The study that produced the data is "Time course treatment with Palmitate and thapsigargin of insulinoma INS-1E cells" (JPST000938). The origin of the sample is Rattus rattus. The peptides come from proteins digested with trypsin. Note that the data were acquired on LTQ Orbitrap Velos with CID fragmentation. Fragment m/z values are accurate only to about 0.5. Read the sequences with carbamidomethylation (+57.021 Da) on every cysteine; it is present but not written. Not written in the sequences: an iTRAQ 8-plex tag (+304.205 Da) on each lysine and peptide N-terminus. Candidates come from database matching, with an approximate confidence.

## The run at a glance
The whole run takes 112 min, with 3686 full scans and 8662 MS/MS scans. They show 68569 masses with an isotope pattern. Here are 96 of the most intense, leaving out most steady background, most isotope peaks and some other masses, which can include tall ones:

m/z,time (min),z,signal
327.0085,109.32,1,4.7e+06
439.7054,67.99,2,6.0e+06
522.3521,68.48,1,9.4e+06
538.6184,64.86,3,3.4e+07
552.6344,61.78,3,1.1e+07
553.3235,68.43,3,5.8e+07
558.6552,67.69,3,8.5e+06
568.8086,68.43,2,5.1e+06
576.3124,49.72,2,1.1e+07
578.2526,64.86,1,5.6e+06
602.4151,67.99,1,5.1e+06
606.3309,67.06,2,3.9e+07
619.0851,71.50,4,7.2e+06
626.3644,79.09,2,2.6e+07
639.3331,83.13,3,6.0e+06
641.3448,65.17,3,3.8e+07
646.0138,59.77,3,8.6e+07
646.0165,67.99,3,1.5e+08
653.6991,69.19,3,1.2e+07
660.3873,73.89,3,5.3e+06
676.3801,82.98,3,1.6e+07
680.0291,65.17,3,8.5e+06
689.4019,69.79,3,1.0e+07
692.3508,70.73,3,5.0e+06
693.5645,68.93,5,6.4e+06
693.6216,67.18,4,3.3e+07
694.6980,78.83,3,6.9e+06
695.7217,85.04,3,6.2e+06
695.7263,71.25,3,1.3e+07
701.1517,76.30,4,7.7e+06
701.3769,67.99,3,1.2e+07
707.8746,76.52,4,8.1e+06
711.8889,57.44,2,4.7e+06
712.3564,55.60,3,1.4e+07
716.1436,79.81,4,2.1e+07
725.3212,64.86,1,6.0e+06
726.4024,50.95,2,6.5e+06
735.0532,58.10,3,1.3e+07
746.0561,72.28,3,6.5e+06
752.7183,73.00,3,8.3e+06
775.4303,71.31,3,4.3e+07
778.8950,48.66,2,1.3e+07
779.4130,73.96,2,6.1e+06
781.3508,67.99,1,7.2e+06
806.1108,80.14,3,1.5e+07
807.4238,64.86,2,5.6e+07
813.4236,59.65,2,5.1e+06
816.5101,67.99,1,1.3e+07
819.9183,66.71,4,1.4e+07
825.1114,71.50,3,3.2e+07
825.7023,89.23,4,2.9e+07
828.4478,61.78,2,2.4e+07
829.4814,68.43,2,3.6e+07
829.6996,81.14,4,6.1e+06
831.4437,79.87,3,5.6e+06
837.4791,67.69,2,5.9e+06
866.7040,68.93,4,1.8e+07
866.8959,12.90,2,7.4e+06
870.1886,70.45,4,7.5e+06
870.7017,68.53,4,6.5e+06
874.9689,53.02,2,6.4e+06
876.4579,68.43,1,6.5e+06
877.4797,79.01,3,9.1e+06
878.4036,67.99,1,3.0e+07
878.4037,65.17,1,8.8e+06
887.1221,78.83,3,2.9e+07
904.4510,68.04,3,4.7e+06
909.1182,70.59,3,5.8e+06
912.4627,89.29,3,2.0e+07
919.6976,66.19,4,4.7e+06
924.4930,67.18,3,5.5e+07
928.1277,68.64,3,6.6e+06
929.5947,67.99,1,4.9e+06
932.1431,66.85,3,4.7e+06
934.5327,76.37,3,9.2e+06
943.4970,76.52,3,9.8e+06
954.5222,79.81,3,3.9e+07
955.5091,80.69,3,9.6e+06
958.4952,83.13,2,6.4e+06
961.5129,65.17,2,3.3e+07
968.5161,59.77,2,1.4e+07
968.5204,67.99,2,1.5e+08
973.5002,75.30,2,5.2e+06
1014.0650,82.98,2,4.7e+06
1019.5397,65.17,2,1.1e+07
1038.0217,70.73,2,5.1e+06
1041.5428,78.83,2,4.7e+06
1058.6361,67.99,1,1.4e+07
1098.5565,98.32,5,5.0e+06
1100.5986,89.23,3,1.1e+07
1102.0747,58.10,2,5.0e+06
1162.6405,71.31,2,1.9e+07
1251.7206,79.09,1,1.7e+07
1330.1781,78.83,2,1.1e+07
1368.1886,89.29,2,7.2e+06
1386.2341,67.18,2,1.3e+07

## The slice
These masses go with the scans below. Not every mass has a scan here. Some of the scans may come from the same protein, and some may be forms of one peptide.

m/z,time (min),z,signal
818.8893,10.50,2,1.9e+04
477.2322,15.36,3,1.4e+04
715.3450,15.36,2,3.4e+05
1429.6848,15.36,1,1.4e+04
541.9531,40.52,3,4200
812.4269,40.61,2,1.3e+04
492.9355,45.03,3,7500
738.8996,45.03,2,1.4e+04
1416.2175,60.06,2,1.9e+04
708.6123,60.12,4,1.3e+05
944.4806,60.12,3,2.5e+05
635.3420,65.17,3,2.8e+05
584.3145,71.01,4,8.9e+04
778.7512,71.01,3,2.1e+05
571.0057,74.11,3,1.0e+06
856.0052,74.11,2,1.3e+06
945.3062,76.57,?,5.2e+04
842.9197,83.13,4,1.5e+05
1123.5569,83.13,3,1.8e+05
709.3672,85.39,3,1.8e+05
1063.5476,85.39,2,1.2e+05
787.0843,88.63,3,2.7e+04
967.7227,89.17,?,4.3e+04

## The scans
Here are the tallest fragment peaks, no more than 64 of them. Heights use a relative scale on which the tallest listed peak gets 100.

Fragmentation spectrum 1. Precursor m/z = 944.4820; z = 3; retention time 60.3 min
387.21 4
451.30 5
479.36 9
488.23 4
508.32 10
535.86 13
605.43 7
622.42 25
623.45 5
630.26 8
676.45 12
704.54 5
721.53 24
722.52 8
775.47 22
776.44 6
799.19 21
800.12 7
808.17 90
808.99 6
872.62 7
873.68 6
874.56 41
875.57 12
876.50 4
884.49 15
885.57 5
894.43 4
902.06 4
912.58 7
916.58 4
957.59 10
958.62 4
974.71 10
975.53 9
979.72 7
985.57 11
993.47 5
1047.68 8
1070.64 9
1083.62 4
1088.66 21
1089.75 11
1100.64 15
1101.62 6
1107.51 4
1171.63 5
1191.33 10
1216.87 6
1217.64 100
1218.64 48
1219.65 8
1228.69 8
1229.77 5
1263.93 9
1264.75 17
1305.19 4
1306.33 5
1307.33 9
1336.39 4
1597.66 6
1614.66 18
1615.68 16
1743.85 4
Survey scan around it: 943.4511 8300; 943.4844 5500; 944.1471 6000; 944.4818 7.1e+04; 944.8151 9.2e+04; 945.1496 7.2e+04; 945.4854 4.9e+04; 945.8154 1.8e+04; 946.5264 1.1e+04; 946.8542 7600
Explained peaks: y1 +K at 451.30, y2 +G at 508.32, y3 +N at 622.42, y4 +V at 721.53, y5 +Y at 884.49, y6 +T at 985.57, y7 +D at 1100.64, y8 +A at 1171.63, y9 +G at 1228.69, y12 +PCE at 1614.66, y12(2+) at 808.17, y13 +E at 1743.85, y13(2+) at 872.62, y15(2+) +TL at 979.72, b5 at 676.45, b6 +V at 775.47, b7 +V at 874.56, b9 +TL at 1088.66, b10 +E at 1217.64, b17(2+) at 974.71, b21(2+) at 1191.33, y4-17 at 704.54, y7-17 at 1083.62, b8-18 at 957.59, b9-18 at 1070.64, y3 isotope at 623.45, y4 isotope at 722.52, b6 isotope at 776.44, b7 isotope at 875.57, y5 isotope at 885.57, b8-18 isotope at 958.62, b9 isotope at 1089.75, y7 isotope at 1101.62, b10 isotope at 1218.64, y9 isotope at 1229.77, y12 isotope at 1615.68
Possible sequences: {"GGGEAVVTLEPCEGADTYVNGK": "very high, 99%"}
From: Kinesin-like protein KIF1A (Kif1a, F1M4A4, Rattus norvegicus)

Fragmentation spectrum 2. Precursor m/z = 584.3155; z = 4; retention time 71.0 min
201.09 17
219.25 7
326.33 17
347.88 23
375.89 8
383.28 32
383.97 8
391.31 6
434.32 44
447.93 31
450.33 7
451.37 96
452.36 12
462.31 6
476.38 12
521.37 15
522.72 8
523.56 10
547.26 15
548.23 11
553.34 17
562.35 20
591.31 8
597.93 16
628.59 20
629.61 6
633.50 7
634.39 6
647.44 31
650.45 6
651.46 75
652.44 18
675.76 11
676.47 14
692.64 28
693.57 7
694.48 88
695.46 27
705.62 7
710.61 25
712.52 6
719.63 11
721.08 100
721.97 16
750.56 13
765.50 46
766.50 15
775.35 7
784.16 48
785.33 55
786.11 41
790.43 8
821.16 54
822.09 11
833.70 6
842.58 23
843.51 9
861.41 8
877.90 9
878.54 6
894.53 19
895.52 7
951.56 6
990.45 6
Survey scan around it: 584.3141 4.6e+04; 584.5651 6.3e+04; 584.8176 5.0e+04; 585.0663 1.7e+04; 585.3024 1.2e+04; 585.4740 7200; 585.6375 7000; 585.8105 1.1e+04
Explained peaks: y1 +K at 451.37, y3 +AE at 651.46, y3(2+) at 326.33, y4 +V at 750.56, y4(2+) at 375.89, y7(2+) +GSF at 521.37, y9(2+) +DV at 628.59, y10(2+) +Q at 692.64, y11(2+) +G at 721.08, y12(2+) +E at 785.33, y13(2+) +A at 821.16, b1 +E at 434.32, b3 +FL at 694.48, b4 +A at 765.50, b4(2+) at 383.28, b5 +E at 894.53, b5(2+) at 447.93, b6 +G at 951.56, b8(2+) +QD at 597.93, b9(2+) +V at 647.44, b10(2+) +G at 675.76, b11(2+) +S at 719.63, b13(2+) +FV at 842.58, y3-18 at 633.50, b11-18(2+) at 710.61, b12-18(2+) at 784.16, b13-18(2+) at 833.70, a2 at 553.34, b14(2+) or y14(2+) at 877.90, y1 isotope at 452.36, y3 isotope at 652.44, b3 isotope at 695.46, b4 isotope at 766.50, b5 isotope at 895.52
Possible sequences: {"EFLAEGQDVGSFVAEK": "very high, 99%"}
From: Eukaryotic translation initiation factor 4 gamma 1 (Eif4g1, D3ZU13, Rattus norvegicus)

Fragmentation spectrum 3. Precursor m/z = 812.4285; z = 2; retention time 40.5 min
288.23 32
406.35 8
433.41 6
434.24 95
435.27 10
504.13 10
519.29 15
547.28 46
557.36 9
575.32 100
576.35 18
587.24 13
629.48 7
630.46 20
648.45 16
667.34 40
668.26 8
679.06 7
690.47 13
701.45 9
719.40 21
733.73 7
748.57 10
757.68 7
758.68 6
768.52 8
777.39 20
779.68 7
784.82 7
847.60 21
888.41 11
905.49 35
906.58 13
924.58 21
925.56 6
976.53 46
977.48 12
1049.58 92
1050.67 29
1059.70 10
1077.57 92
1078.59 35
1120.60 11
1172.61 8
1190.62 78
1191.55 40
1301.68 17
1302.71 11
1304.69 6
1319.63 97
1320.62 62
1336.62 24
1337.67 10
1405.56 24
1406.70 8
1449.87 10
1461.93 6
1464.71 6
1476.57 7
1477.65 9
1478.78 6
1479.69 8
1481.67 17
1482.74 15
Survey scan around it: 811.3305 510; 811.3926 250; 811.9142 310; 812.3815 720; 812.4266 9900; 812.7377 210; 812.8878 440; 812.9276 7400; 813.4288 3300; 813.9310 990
Explained peaks: y2 +IR at 288.23, y5 +ASE at 575.32, y6 +D at 690.47, y7 +S at 777.39, y8 +Q at 905.49, y9 +A at 976.53, y10 +T at 1077.57, y11 +I at 1190.62, b1 +E at 434.24, b2 +I at 547.28, b3 +T at 648.45, b4 +A at 719.40, b5 +Q at 847.60, b7 +SD at 1049.58, b8 +A at 1120.60, b10 +SE at 1336.62, b11 +I at 1449.87, y5-18 at 557.36, y8-17 at 888.41, y11-18 at 1172.61, b3-18 at 630.46, b4-18 at 701.45, b10-17 at 1319.63, a1 at 406.35, a2 at 519.29, b1 isotope at 435.27, y5 isotope at 576.35, y8 isotope at 906.58, y9 isotope at 977.48, b7 isotope at 1050.67, y10 isotope at 1078.59, y11 isotope at 1191.55, b10-17 isotope at 1320.62, b10 isotope at 1337.67
Possible sequences: {"EITAQSDASEIR": "very high, 99%"}
From: Circadian locomoter output cycles protein kaput (Clock, Q9WVS9, Rattus norvegicus)

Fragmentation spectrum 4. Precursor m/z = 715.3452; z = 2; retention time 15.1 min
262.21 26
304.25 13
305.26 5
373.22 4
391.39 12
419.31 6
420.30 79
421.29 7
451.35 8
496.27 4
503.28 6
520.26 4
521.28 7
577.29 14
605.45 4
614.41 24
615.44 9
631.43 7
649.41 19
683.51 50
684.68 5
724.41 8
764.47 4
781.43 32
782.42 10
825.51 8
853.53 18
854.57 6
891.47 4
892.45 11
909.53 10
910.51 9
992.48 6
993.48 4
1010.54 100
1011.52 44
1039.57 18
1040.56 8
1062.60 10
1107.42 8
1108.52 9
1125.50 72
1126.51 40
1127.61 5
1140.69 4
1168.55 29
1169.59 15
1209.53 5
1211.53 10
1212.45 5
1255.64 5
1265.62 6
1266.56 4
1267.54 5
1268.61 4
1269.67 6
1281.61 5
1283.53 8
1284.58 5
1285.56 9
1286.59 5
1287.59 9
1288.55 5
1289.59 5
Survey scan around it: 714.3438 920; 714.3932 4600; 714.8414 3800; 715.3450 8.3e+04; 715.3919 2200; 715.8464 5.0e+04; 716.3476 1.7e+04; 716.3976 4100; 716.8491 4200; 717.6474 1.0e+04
Explained peaks: y2 +SR at 262.21, y4 +EE at 520.26, y5 +G at 577.29, y6 +F at 724.41, y7 +G at 781.43, y8 +Q at 909.53, y9 +T at 1010.54, b1 +D at 420.30, b2 +T at 521.28, b3 +Q at 649.41, b5 +GF at 853.53, b7 +GE at 1039.57, b8 +E at 1168.55, b9 +S at 1255.64, y3-18 at 373.22, y7-17 at 764.47, y8-18 at 891.47, y9-18 at 992.48, b3-18 at 631.43, a5 at 825.51, a8 at 1140.69, y3 or y7(2+) at 391.39, y8-17 or b6-18 at 892.45, b1 isotope at 421.29, y7 isotope at 782.42, b5 isotope at 854.57, y9 isotope at 1011.52, b7 isotope at 1040.56, b8 isotope at 1169.59
Possible sequences: {"DTQGFGEESR": "very high, 99%"}
From: Small integral membrane protein 7 (Smim7, B0BN70, Rattus norvegicus)

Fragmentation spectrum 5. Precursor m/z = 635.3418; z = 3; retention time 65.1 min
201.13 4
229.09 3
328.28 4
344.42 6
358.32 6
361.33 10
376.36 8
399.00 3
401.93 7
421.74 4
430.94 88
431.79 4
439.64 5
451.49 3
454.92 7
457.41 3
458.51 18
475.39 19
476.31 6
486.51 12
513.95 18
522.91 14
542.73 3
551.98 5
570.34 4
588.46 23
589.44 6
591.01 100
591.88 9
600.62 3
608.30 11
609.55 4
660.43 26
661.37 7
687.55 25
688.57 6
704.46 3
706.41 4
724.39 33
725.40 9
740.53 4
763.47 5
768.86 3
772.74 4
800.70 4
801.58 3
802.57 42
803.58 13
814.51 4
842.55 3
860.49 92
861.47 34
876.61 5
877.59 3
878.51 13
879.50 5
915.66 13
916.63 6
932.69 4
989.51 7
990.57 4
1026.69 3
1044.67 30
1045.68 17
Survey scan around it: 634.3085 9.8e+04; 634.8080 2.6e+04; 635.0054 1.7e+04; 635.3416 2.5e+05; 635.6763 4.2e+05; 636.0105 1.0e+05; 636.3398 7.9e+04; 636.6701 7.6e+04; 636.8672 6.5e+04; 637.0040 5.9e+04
Explained peaks: no assignments
Possible sequences: no reliable match

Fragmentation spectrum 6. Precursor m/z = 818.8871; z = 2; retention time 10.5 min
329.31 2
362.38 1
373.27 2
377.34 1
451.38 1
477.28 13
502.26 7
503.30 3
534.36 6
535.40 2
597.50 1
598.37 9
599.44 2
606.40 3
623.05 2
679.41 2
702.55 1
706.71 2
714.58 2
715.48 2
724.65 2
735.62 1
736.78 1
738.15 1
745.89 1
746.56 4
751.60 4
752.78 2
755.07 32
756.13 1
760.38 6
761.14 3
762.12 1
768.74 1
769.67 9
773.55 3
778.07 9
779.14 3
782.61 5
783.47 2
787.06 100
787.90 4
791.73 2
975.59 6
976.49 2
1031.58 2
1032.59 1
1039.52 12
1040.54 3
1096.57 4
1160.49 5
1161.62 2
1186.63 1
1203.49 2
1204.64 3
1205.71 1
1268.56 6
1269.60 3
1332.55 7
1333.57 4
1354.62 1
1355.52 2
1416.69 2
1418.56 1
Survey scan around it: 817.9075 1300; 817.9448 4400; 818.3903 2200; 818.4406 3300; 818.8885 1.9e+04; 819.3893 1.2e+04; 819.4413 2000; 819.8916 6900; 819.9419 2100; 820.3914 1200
Explained peaks: no assignments
Possible sequences: not identified

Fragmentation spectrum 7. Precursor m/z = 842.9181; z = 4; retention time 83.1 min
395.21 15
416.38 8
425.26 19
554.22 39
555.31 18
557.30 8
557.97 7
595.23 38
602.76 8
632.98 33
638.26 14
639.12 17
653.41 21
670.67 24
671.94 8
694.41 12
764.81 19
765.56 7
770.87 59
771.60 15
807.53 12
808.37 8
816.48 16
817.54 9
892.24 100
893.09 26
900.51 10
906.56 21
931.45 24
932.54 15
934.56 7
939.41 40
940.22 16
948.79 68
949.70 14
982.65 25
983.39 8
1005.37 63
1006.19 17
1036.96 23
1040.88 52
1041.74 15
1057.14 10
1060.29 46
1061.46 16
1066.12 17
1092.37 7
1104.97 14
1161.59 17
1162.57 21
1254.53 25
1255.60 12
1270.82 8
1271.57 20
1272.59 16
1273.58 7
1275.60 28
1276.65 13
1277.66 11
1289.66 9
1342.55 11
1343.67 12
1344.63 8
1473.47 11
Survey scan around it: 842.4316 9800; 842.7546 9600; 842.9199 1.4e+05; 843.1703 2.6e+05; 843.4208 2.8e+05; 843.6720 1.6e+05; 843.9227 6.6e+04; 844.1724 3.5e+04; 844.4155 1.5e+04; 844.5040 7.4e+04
Explained peaks: y3 +YSR at 425.26, y4 +E at 554.22, y5 +V at 653.41, y6 +Y at 816.48, y7 +D at 931.45, y8 +E at 1060.29, y9 +T at 1161.59, y10 +Q at 1289.66, b8(2+) at 602.76, b9 +A at 1275.60, b9(2+) at 638.26, b12(2+) +PPA at 770.87, b14(2+) +EL at 892.24, b16(2+) +LL at 1005.37, b17(2+) +A at 1040.88, y10-18 at 1271.57, y11-18 at 1342.55, y11-18(2+) at 671.94, b15(2+) or y25(3+) at 948.79, y4 isotope at 555.31, y6 isotope at 817.54, y7 isotope at 932.54, y8 isotope at 1061.46, y10-18 isotope at 1272.59, b9 isotope at 1276.65
Possible sequences: {"YGGQEHLDAPPAELLLAQTEDYVEYSR": "very high, 99%"}
From: Pre-mRNA-splicing factor SLU7 (Slu7, Q80ZG5, Rattus norvegicus)

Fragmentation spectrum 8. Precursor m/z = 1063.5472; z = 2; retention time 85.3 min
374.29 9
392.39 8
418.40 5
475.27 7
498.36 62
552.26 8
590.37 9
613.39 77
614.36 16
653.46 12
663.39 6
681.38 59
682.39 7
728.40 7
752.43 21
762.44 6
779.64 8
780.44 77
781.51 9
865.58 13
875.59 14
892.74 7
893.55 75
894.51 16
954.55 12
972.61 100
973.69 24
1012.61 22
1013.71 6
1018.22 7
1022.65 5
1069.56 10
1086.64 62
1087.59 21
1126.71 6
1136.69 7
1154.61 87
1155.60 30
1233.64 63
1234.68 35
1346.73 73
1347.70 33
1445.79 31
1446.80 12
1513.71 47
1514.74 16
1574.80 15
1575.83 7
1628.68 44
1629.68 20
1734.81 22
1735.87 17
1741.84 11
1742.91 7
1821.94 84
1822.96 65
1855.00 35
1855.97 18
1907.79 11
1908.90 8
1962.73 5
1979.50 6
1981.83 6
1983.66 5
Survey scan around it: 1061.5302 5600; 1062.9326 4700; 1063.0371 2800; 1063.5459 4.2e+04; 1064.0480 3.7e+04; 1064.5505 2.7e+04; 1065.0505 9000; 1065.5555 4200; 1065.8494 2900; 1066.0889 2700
Explained peaks: y4 at 498.36, y5 +D at 613.39, y6 +D at 728.40, y8 +PF at 972.61, y9 +N at 1086.64, y10 +F at 1233.64, y11 +L at 1346.73, y12 +V at 1445.79, y13 +E at 1574.80, y14 +C at 1734.81, b1 +S at 392.39, b2 +C at 552.26, b3 +E at 681.38, b4 +V at 780.44, b5 +L at 893.55, b7 +FN at 1154.61, b10 +PFD at 1513.71, b11 +D at 1628.68, b12 +I at 1741.84, b13 +I at 1855.00, y8-18 at 954.55, y9-17 at 1069.56, b3-18 at 663.39, b4-18 at 762.44, b6-18 at 1022.65, b7-18 at 1136.69, a3 at 653.46, a4 at 752.43, a5 at 865.58, a6 at 1012.61, a7 at 1126.71, y7 or b5-18 at 875.59, y5 isotope at 614.36, b3 isotope at 682.39, b4 isotope at 781.51, b5 isotope at 894.51, y8 isotope at 973.69, y9 isotope at 1087.59, b7 isotope at 1155.60, y10 isotope at 1234.68, y11 isotope at 1347.70, y12 isotope at 1446.80, b10 isotope at 1514.74, y13 isotope at 1575.83, b11 isotope at 1629.68, y14 isotope at 1735.87, b12 isotope at 1742.91, b13 isotope at 1855.97
Possible sequences: {"SCEVLFNPFDDIIPR": "very high, 99%"}
From: Spliceosome-associated protein CWC27 homolog (Cwc27, Q5XIB2, Rattus norvegicus)

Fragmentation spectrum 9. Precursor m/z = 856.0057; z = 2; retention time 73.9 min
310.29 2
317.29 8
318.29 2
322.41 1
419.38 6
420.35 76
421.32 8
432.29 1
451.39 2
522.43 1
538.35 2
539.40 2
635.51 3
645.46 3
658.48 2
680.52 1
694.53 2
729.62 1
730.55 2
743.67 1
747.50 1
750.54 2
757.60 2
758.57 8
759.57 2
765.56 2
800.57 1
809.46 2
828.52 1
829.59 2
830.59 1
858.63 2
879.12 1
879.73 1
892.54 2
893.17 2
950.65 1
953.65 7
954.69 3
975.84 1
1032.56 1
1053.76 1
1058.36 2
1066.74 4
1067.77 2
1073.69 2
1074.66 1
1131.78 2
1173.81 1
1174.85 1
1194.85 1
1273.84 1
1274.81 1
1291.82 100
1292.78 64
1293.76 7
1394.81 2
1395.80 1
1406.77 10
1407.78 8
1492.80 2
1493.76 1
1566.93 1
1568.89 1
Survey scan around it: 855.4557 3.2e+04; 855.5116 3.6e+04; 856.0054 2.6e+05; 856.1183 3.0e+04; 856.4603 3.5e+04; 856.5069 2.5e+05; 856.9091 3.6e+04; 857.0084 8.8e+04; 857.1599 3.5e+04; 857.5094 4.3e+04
Explained peaks: y3 +AAR at 317.29, y7 at 757.60, y9 +VP at 953.65, y10 +L at 1066.74, y12 +PQ at 1291.82, b1 +D at 420.35, b3 +PQ at 645.46, b4 +L at 758.57, b6 +VP at 954.69, b7 +V at 1053.76, b10 +LID at 1394.81, a4 at 730.55, a5 at 829.59, b1 isotope at 421.32, b4 isotope at 759.57, y10 isotope at 1067.77, y12 isotope at 1292.78, b10 isotope at 1395.80
Possible sequences: {"DPQLVPVLIDAAR": "very high, 99%"}
From: Sterol-4-alpha-carboxylate 3-dehydrogenase, decarboxylating (Nsdhl, Q5PPL3, Rattus norvegicus)

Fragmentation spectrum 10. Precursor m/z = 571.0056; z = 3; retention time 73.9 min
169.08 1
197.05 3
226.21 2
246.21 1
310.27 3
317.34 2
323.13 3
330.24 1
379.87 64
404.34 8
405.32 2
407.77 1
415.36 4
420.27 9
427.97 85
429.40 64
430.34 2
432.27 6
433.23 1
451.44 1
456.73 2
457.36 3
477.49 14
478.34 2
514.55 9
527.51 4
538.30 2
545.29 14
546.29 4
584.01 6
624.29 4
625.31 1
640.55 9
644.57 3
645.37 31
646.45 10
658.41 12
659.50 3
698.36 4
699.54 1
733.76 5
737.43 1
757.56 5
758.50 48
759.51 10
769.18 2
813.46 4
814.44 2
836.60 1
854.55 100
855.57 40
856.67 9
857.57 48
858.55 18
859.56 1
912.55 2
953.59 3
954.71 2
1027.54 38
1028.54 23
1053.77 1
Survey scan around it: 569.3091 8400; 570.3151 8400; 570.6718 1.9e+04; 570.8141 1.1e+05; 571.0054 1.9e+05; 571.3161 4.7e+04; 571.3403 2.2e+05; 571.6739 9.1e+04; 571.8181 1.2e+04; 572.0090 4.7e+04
The same neutral mass as scan 9, in a different charge state and at about the same time. The peaks in common include that scan's b1, b3, b4, y3, y7 and y9.
Explained peaks: y2 +AR at 246.21, y3 +A at 317.34, y4 +D at 432.27, y5 +I at 545.29, y6 +L at 658.41, y7 +V at 757.56, y8 +P at 854.55, y8(2+) at 427.97, y9 +V at 953.59, y9(2+) at 477.49, b1 +D at 420.27, b3 +PQ at 645.37, b4 +L at 758.50, b5 +V at 857.57, b5(2+) at 429.40, b8(2+) +PVL at 584.01, b9(2+) +I at 640.55, y4 isotope at 433.23, y5 isotope at 546.29, y6 isotope at 659.50, b4 isotope at 759.51, y8 isotope at 855.57, b5 isotope at 858.55
Possible sequences: {"DPQLVPVLIDAAR": "very high, 99%"}
From: Sterol-4-alpha-carboxylate 3-dehydrogenase, decarboxylating (Nsdhl, Q5PPL3, Rattus norvegicus)

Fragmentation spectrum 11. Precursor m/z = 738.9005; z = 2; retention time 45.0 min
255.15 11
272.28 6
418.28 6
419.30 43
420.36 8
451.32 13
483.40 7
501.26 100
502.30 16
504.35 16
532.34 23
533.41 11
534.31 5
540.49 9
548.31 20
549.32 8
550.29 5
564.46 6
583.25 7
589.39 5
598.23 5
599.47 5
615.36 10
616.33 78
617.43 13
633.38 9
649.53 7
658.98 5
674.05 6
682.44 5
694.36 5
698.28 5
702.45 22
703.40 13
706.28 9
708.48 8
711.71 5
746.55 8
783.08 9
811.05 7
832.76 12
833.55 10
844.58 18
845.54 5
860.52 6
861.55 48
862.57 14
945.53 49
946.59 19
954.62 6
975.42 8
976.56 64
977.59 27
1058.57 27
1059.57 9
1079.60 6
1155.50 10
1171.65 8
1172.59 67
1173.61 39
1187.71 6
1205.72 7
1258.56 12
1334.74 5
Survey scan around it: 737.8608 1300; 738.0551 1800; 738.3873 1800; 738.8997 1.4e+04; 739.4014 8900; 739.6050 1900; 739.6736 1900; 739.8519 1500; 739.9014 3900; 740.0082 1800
Explained peaks: y2 +PR at 272.28, y5 +ASA at 501.26, y6 +D at 616.33, y9 +TLD at 945.53, y10 +I at 1058.57, b1 +N at 419.30, b2 +I at 532.34, b3 +T at 633.38, b4 +L at 746.55, b5 +D at 861.55, b6 +D at 976.56, b9 +ASA at 1205.72, y2-17 at 255.15, y5-18 at 483.40, y6-18 at 598.23, b3-18 at 615.36, b9-18 at 1187.71, a2 at 504.35, y8 or b5-17 at 844.58, b1 isotope at 420.36, y5 isotope at 502.30, b2 isotope at 533.41, y6 isotope at 617.43, b5 isotope at 862.57, y9 isotope at 946.59, b6 isotope at 977.59, y10 isotope at 1059.57
Possible sequences: {"NITLDDASAPR": "very high, 99%"}
From: Cold shock domain-containing protein E1 (Csde1, P18395, Rattus norvegicus)

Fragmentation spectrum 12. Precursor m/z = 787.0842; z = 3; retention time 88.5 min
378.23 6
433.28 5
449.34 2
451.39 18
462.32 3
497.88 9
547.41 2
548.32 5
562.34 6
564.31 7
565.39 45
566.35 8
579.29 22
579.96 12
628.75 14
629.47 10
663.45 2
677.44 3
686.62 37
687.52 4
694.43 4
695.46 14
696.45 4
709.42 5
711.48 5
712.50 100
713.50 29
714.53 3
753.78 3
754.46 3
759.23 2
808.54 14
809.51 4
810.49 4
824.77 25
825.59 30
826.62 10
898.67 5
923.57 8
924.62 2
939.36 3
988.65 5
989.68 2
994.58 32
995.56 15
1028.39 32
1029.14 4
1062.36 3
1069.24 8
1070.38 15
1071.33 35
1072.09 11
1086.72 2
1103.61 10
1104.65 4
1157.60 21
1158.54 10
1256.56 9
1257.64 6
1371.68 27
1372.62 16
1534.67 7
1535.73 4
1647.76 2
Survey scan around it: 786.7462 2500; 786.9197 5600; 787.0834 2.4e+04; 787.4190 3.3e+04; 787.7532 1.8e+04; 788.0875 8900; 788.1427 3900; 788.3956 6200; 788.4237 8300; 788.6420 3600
Explained peaks: y1 +K at 451.39, y2 +N at 565.39, y3 +F at 712.50, y4 +I at 825.59, y5 +Y at 988.65, y6 +D at 1103.61, b1 +Q at 433.28, b2 +E at 562.34, b3 +F at 709.42, b4 +V at 808.54, b5 +D at 923.57, b6 +A at 994.58, b6(2+) at 497.88, b7 +Y at 1157.60, b7(2+) at 579.29, b8 +V at 1256.56, b8(2+) at 628.75, b9 +D at 1371.68, b9(2+) at 686.62, b10 +Y at 1534.67, b11 +I at 1647.76, b11(2+) at 824.77, y2-18 at 547.41, y2-17 at 548.32, y3-18 at 694.43, y3-17 at 695.46, y6-17 at 1086.72, b9-18(2+) at 677.44, y2 isotope at 566.35, y3-17 isotope at 696.45, y3 isotope at 713.50, b4 isotope at 809.51, y4 isotope at 826.62, b5 isotope at 924.62, y5 isotope at 989.68, b6 isotope at 995.56, y6 isotope at 1104.65, b7 isotope at 1158.54, b8 isotope at 1257.64, b9 isotope at 1372.62, b10 isotope at 1535.73
Possible sequences: {"QEFVDAYVDYIFNK": "very high, 99%"}
From: Probable E3 ubiquitin-protein ligase HERC4 (Herc4, Q5PQN1, Rattus norvegicus)

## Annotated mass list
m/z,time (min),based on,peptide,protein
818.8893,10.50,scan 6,unlabelled,-
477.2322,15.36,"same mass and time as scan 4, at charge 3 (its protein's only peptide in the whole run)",DTQGFGEESR,Smim7 (rests on one peptide)
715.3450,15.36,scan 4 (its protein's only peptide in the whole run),DTQGFGEESR,Smim7 (rests on one peptide)
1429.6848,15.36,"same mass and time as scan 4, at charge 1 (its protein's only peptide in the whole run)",DTQGFGEESR,Smim7 (rests on one peptide)
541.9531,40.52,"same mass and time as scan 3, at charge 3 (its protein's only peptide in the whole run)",EITAQSDASEIR,Clock (rests on one peptide)
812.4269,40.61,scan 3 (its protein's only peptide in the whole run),EITAQSDASEIR,Clock (rests on one peptide)
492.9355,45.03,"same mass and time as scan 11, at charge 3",NITLDDASAPR,Csde1
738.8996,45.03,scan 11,NITLDDASAPR,Csde1
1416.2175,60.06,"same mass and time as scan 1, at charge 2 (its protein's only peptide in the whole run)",GGGEAVVTLEPCEGADTYVNGK,Kif1a (rests on one peptide)
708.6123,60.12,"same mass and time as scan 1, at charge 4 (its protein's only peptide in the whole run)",GGGEAVVTLEPCEGADTYVNGK,Kif1a (rests on one peptide)
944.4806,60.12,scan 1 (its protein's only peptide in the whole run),GGGEAVVTLEPCEGADTYVNGK,Kif1a (rests on one peptide)
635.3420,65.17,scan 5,unlabelled,-
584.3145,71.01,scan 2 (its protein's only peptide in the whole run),EFLAEGQDVGSFVAEK,Eif4g1 (rests on one peptide)
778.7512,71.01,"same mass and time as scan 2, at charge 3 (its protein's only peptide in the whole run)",EFLAEGQDVGSFVAEK,Eif4g1 (rests on one peptide)
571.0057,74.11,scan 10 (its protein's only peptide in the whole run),DPQLVPVLIDAAR,Nsdhl (rests on one peptide)
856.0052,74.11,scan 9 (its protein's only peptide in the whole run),DPQLVPVLIDAAR,Nsdhl (rests on one peptide)
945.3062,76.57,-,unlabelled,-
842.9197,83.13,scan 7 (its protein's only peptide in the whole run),YGGQEHLDAPPAELLLAQTEDYVEYSR,Slu7 (rests on one peptide)
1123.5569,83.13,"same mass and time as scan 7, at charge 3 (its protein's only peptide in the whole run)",YGGQEHLDAPPAELLLAQTEDYVEYSR,Slu7 (rests on one peptide)
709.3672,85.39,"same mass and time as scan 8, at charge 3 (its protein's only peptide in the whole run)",SCEVLFNPFDDIIPR,Cwc27 (rests on one peptide)
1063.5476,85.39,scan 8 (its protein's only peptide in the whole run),SCEVLFNPFDDIIPR,Cwc27 (rests on one peptide)
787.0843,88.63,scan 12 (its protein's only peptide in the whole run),QEFVDAYVDYIFNK,Herc4 (rests on one peptide)
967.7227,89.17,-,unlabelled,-